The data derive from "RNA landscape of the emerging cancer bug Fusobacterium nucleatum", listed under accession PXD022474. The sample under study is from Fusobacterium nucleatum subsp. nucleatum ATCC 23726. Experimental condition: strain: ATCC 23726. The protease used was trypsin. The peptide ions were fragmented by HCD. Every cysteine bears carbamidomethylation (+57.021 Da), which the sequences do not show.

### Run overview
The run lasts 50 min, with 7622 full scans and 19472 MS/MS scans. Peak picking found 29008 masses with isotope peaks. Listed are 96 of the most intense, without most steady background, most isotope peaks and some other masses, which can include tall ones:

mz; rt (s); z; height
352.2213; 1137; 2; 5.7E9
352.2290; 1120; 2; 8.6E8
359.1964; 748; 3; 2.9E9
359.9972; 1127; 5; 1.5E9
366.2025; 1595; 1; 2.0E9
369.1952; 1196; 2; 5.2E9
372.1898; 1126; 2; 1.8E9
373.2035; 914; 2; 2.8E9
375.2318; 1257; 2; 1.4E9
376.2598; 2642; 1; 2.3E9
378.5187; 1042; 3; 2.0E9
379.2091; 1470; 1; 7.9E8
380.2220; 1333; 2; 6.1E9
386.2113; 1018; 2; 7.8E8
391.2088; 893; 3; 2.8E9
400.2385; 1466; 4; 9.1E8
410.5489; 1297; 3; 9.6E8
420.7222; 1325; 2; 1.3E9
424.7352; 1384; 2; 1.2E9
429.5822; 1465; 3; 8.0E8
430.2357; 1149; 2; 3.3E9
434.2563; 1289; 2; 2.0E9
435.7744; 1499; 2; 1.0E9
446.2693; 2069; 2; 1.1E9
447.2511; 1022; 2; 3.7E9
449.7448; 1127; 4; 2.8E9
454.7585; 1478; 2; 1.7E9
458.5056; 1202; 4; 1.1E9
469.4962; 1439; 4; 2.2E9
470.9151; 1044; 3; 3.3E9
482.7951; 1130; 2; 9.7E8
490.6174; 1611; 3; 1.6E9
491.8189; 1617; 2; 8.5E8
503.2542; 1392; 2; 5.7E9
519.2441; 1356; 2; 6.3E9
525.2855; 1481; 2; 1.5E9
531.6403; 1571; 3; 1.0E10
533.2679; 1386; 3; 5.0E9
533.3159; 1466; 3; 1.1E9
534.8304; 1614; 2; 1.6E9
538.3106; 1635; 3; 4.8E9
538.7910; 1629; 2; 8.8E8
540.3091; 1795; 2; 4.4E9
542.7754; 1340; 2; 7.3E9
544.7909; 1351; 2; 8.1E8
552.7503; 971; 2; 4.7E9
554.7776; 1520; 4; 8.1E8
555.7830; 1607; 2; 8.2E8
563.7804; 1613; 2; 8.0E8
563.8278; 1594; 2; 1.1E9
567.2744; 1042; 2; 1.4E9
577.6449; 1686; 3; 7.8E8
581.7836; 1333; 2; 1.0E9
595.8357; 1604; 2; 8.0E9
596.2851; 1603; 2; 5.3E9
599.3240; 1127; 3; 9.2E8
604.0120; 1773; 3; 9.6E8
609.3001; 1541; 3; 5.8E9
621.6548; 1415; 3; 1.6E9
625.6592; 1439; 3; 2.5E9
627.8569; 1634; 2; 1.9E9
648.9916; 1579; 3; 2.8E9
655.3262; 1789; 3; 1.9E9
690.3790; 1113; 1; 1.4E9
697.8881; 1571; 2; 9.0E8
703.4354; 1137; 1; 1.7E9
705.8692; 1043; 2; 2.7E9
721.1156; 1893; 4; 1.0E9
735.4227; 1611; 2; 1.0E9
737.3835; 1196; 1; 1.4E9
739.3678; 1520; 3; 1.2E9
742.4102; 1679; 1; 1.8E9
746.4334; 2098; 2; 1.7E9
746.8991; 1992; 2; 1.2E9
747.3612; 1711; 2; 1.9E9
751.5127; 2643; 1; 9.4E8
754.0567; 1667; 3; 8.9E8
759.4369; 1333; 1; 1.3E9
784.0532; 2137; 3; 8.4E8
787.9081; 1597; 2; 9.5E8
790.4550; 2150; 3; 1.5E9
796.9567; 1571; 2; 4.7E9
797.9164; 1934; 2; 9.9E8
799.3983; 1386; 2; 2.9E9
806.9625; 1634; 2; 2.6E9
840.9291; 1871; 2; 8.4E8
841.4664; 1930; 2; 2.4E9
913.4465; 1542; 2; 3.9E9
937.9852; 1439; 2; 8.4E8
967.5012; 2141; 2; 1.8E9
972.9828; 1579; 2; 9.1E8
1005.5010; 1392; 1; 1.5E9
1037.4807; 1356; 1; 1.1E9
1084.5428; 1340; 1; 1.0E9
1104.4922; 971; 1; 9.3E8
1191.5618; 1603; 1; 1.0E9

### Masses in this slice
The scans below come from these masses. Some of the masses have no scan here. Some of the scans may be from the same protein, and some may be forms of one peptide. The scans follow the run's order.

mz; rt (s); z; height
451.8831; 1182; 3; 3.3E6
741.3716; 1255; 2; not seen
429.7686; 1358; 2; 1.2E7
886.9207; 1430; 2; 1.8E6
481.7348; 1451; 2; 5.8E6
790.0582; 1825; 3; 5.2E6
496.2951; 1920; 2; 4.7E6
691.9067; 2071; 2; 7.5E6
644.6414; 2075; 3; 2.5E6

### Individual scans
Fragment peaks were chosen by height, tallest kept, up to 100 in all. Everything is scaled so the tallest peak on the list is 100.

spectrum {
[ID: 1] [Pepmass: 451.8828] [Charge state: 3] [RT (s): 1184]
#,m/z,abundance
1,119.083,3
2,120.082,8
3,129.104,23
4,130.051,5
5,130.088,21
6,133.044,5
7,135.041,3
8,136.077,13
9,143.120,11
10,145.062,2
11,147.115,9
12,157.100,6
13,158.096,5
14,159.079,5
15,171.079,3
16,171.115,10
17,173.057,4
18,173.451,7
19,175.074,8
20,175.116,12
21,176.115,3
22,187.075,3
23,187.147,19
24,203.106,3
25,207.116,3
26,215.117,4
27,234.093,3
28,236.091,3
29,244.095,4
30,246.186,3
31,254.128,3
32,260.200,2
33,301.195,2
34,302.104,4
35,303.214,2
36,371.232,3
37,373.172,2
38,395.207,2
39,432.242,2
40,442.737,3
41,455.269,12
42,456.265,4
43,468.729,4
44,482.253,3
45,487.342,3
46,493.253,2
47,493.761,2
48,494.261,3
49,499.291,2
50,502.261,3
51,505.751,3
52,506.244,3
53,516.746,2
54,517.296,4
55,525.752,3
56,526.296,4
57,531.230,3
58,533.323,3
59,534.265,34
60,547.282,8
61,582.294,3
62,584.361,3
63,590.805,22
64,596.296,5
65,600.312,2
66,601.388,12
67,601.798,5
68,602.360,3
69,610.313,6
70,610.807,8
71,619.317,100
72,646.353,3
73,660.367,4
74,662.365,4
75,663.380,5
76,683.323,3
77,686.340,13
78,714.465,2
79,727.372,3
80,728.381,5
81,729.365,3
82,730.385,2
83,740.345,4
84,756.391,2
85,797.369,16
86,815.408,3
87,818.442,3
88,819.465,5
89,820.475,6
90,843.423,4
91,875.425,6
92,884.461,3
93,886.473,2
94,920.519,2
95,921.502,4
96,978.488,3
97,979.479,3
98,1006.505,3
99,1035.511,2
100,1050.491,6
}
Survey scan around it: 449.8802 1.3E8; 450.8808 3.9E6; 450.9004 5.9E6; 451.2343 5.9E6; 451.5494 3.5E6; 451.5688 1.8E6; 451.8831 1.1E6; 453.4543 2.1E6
Explained peaks: 120.082: immonium F; 129.104: y1-H2O; 130.088: y1-NH3; 147.115: y1; 175.074: a2; 260.200: y2; 371.232: y3-NH3; 493.253: y8-H2O^2; 499.291: y4-H2O; 502.261: y8^2; 517.296: y4; 610.313: y10-H2O^2; 610.807: y10-NH3^2; 619.317: y10^2; 646.353: y5; 875.425: y7
Plausible peptides:
1. DSFKDNEEQIK picked at isotope +1 (very high, 99%)

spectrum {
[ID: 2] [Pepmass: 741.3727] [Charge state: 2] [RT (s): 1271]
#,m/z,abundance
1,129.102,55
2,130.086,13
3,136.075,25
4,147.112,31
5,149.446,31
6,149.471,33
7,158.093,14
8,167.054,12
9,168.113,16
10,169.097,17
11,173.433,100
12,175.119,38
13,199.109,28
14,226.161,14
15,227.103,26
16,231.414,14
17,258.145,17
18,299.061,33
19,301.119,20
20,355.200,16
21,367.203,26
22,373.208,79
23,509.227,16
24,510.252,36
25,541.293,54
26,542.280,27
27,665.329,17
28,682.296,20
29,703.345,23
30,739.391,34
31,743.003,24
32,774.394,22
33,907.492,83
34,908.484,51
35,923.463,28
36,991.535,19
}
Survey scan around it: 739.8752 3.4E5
Explained peaks: no ion series assigned
Plausible peptides: unassigned

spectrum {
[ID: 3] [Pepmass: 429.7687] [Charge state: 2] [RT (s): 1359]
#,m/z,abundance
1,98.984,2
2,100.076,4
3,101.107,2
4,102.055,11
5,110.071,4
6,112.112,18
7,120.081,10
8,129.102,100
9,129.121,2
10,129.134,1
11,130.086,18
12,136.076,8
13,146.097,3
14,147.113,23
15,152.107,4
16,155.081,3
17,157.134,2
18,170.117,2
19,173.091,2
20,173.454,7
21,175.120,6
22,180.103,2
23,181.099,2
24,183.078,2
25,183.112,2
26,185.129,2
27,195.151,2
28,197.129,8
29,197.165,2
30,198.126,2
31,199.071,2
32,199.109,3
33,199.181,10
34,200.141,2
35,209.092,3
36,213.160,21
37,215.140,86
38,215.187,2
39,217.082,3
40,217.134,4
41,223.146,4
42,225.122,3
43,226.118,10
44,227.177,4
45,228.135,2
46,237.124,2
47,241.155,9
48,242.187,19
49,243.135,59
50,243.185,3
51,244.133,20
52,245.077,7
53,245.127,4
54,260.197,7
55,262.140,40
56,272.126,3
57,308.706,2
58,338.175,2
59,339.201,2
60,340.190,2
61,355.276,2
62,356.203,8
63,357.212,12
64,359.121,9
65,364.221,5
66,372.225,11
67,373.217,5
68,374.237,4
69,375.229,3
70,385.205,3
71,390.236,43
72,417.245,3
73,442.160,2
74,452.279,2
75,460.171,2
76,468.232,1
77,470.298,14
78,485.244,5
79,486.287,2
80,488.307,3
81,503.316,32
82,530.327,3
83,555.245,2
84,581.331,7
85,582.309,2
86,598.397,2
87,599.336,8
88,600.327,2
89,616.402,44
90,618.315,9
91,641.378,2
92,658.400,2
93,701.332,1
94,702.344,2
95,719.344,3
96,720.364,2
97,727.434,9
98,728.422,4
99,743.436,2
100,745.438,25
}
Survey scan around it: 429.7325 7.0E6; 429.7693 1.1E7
Explained peaks: 101.107: immonium K; 102.055: immonium E; 129.102: y1-H2O; 130.086: y1-NH3; 147.113: y1; 199.181: internal LL-CO; 215.140: a2; 225.122: b2-H2O; 227.177: internal LL; 242.187: internal LK; 243.135: b2; 244.133: y2-H2O; 262.140: y2; 308.706: y5^2; 357.212: internal LKD; 364.221: y6-H2O^2; 372.225: y3-H2O; 390.236: y3; 470.298: internal LLKD; 486.287: y4-NH3; 503.316: y4; 598.397: y5-H2O; 616.402: y5; 727.434: y6-H2O; 728.422: y6-NH3; 745.438: y6
Plausible peptides:
1. LELLKDK (high, 90%)

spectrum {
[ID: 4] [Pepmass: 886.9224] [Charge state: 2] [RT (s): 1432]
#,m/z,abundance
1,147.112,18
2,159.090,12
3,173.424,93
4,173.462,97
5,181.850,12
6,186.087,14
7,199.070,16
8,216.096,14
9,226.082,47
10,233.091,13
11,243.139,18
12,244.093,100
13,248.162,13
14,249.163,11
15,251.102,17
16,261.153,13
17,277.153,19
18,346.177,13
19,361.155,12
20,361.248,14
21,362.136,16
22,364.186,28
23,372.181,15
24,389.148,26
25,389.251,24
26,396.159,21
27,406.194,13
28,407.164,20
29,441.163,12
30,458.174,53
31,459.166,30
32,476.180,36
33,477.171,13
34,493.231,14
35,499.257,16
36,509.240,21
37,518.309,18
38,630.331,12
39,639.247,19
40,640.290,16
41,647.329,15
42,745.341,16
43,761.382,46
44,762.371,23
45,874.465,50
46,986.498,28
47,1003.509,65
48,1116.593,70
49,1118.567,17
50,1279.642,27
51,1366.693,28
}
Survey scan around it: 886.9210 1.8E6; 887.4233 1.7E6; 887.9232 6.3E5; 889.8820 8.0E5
Explained peaks: 147.112: y1; 216.096: a2; 226.082: b2-H2O; 233.091: internal YS-H2O; 244.093: b2; 249.163: internal YI-CO; 251.102: internal YS; 277.153: internal YI; 346.177: internal SYI-H2O; 364.186: internal SYI; 389.148: b3-H2O; 389.251: y3; 476.180: b4-H2O; 493.231: internal SYIE; 639.247: b5-H2O; 647.329: y5; 761.382: y6; 874.465: y7; 1003.509: y8; 1116.593: y9; 1279.642: y10; 1366.693: y11
Plausible peptides:
1. ENYSYIEINEENKK (very high, 99%)

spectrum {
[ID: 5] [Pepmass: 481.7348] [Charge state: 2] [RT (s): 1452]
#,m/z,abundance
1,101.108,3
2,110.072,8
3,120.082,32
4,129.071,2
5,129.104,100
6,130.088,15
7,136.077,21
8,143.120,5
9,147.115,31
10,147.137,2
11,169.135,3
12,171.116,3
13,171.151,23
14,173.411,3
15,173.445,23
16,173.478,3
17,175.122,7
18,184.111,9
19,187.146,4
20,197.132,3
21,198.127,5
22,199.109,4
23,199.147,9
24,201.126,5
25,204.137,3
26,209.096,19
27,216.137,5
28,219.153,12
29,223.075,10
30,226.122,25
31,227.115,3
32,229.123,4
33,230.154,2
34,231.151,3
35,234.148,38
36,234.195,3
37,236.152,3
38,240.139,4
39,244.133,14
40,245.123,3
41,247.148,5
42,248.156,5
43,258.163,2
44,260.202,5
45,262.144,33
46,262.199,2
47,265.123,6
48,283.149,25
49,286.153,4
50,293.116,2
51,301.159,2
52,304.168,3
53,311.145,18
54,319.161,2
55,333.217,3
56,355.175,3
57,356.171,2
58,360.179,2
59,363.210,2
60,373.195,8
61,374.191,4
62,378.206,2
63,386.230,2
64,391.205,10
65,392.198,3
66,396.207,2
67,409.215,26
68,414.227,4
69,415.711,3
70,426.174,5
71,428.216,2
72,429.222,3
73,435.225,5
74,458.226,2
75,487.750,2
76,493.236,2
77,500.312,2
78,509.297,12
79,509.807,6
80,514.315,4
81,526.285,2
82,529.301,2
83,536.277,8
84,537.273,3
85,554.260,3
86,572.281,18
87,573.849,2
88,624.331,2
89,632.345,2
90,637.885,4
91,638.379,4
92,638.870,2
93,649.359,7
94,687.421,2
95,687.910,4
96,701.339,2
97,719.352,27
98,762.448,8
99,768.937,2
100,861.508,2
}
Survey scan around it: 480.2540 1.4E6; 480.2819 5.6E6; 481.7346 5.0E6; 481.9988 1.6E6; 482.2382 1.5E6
Explained peaks: 101.108: immonium K; 120.082: immonium F; 129.104: y1-H2O; 130.088: y1-NH3; 136.077: immonium Y; 147.115: y1; 216.137: a2; 226.122: b2-H2O; 244.133: b2; 262.144: y2; 360.179: y5^2; 363.210: a3; 373.195: b3-H2O; 391.205: b3; 409.215: y3; 415.711: y6-NH3^2; 426.174: internal YFD; 572.281: y4; 701.339: b5; 719.352: y5
Plausible peptides:
1. DKFYFDK (very high, 98%)

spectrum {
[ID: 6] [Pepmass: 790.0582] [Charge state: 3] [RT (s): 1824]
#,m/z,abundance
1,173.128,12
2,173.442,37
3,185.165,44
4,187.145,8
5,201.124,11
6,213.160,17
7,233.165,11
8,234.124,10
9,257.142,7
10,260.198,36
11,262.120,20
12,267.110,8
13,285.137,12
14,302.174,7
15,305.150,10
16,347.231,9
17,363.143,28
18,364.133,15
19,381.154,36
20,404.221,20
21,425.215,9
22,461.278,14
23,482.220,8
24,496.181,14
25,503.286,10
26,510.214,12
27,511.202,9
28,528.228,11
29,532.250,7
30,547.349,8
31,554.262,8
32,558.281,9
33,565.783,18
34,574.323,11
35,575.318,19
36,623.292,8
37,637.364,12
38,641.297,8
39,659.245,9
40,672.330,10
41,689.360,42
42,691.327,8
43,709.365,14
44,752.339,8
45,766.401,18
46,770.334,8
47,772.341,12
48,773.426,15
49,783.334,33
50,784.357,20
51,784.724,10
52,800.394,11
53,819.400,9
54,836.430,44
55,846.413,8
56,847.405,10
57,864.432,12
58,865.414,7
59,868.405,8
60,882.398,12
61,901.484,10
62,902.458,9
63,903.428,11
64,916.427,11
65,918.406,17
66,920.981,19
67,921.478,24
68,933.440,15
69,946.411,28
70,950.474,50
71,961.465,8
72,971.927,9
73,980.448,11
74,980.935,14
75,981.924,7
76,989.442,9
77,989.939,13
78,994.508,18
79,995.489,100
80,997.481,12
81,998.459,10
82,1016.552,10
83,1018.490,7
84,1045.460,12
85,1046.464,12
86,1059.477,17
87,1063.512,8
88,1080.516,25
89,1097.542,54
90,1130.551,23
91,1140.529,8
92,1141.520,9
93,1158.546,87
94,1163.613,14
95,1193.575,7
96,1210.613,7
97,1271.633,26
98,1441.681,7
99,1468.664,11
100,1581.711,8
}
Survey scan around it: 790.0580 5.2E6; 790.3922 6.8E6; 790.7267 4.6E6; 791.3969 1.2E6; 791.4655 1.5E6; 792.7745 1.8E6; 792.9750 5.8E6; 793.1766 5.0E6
Explained peaks: 173.128: internal SL-CO; 185.165: a2; 201.124: internal SL; 213.160: b2; 234.124: internal FN-CO; 260.198: y2; 262.120: internal FN; 267.110: internal HE; 347.231: y3; 363.143: internal HEN-H2O; 381.154: internal HEN; 425.215: internal SSLH; 461.278: y4; 496.181: internal HEND; 575.318: y5; 637.364: b6; 672.330: y6-NH3; 689.360: y6; 819.400: y7-NH3; 836.430: y7; 933.440: y8-NH3; 950.474: y8; 995.489: b9; 1080.516: y9-NH3; 1097.542: y9; 1130.551: a10; 1140.529: b10-H2O; 1141.520: b10-NH3; 1158.546: b10; 1210.613: y10; 1271.633: b11
Plausible peptides:
1. IVSSLHENDYIFNFNNNSIK (low, 50%)
2. IVSSLHENDYIFNFNNNSLK (low, 50%)

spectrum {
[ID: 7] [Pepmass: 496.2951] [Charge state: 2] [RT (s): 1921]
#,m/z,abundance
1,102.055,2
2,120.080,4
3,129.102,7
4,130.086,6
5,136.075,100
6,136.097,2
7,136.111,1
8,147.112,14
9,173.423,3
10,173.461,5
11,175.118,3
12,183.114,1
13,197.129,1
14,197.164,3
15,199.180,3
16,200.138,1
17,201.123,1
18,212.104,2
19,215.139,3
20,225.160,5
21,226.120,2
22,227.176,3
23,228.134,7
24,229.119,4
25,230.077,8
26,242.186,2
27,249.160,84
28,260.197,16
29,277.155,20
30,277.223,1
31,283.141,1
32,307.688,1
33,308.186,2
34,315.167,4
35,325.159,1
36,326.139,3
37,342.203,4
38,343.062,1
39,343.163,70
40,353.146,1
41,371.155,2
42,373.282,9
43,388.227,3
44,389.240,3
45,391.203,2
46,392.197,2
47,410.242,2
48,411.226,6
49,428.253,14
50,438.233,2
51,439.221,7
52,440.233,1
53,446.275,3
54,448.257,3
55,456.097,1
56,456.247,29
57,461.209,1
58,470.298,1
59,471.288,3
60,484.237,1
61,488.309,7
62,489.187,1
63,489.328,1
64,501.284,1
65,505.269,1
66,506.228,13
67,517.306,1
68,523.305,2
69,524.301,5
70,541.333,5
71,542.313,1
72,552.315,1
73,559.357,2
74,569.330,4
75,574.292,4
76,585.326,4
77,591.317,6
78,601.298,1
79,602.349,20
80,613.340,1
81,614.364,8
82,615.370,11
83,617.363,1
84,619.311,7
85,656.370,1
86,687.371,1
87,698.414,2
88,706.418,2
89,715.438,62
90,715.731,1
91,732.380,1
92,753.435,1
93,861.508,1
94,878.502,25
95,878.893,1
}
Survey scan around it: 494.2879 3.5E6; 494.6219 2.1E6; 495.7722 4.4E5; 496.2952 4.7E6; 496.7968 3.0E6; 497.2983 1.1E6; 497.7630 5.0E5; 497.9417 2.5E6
Explained peaks: 129.102: y1-H2O; 130.086: y1-NH3; 136.075: immonium Y; 147.112: y1; 199.180: internal LI-CO; 200.138: internal LN-CO; 201.123: internal DL-CO; 227.176: internal LI; 228.134: internal LN; 229.119: internal DL; 230.077: internal ND; 242.186: y2-H2O; 249.160: a2; 260.197: y2; 277.155: b2; 342.203: internal DLI; 343.163: internal LND; 373.282: y3; 456.247: internal LNDL; 470.298: y4-H2O; 488.309: y4; 506.228: internal YLND; 585.326: y5-NH3; 591.317: a5; 601.298: b5-H2O; 602.349: y5; 619.311: b5; 698.414: y6-NH3; 715.438: y6; 878.502: y7
Plausible peptides:
1. LYLNDLIK (very high, 99%)

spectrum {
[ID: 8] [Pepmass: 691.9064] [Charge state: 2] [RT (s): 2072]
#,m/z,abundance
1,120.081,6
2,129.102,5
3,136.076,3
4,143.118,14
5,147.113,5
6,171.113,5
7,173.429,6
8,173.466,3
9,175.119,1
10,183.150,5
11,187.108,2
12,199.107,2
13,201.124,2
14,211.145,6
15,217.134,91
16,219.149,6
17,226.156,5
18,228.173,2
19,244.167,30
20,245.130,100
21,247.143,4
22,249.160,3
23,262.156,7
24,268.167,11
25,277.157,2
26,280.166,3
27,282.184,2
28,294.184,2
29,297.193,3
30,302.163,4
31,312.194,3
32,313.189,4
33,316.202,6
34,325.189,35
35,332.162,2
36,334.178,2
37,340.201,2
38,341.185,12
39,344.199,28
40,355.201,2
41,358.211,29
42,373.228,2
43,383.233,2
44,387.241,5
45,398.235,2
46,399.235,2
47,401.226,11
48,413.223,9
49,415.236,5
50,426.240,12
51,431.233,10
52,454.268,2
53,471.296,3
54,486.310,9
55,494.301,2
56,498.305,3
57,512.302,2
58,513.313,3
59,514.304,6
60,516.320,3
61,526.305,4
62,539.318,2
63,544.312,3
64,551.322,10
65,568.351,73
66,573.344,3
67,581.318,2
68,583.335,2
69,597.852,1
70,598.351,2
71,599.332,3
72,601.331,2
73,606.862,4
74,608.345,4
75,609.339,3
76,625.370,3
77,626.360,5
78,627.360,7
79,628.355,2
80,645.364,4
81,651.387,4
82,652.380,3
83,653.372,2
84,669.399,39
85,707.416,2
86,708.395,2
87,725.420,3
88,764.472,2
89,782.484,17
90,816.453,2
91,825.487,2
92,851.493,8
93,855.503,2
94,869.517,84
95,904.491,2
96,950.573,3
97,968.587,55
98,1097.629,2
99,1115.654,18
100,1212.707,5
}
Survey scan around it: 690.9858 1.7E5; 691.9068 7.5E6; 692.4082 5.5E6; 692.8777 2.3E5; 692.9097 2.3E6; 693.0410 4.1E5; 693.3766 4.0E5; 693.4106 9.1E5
Explained peaks: 120.081: immonium F; 129.102: y1-H2O; 143.118: a2; 147.113: y1; 171.113: b2; 183.150: internal LP-CO; 187.108: internal VS; 199.107: internal TP; 201.124: internal SL; 211.145: internal LP; 217.134: internal PF-CO; 226.156: y2-H2O; 244.167: y2; 245.130: internal PF; 268.167: b3; 294.184: internal LTP-H2O; 312.194: internal LTP; 325.189: internal PIN; 334.178: internal FVS; 340.201: y3-H2O; 341.185: y3-NH3; 344.199: internal PFV; 358.211: y3; 383.233: y7-NH3^2; 387.241: a4; 415.236: b4; 426.240: internal TPIN; 431.233: internal PFVS; 454.268: y4-NH3; 471.296: y4; 486.310: a5; 514.304: b5; 551.322: y5-NH3; 568.351: y5; 573.344: a6; 583.335: b6-H2O; 597.852: y11-H2O^2; 598.351: y11-NH3^2; 601.331: b6; 606.862: y11^2; 645.364: internal PFVSLT; 651.387: y6-H2O; 652.380: y6-NH3; 669.399: y6; 764.472: y7-H2O; 782.484: y7; 851.493: y8-H2O; 869.517: y8; 950.573: y9-H2O; 968.587: y9; 1097.629: y10-H2O; 1115.654: y10; 1212.707: y11
Plausible peptides:
1. GLPFVSLTPINPK (very high, 99%)

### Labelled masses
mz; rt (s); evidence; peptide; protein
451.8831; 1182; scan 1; DSFKDNEEQIK picked at isotope +1; N-acetyltransferase domain-containing protein (D5RAE1)
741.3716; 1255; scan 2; unknown; -
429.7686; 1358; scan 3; LELLKDK; -
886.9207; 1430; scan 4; ENYSYIEINEENKK; N-acetyltransferase domain-containing protein (D5RAE1)
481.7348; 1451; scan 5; DKFYFDK; N-acetyltransferase domain-containing protein (D5RAE1)
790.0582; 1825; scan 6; IVSSLHENDYIFNFNNNSIK (I or L uncertain); N-acetyltransferase domain-containing protein (D5RAE1)
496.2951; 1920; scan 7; LYLNDLIK; N-acetyltransferase domain-containing protein (D5RAE1)
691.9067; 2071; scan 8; GLPFVSLTPINPK; N-acetyltransferase domain-containing protein (D5RAE1)
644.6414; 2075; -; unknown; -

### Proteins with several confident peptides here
- Scans 1, 4, 5, 6, 7 and 8: 6 peptides of N-acetyltransferase domain-containing protein (HMPREF0397_0176, D5RAE1). These scans cover residues 20-30, 51-70, 104-116, 147-168 and 184-190 of its 391 residues.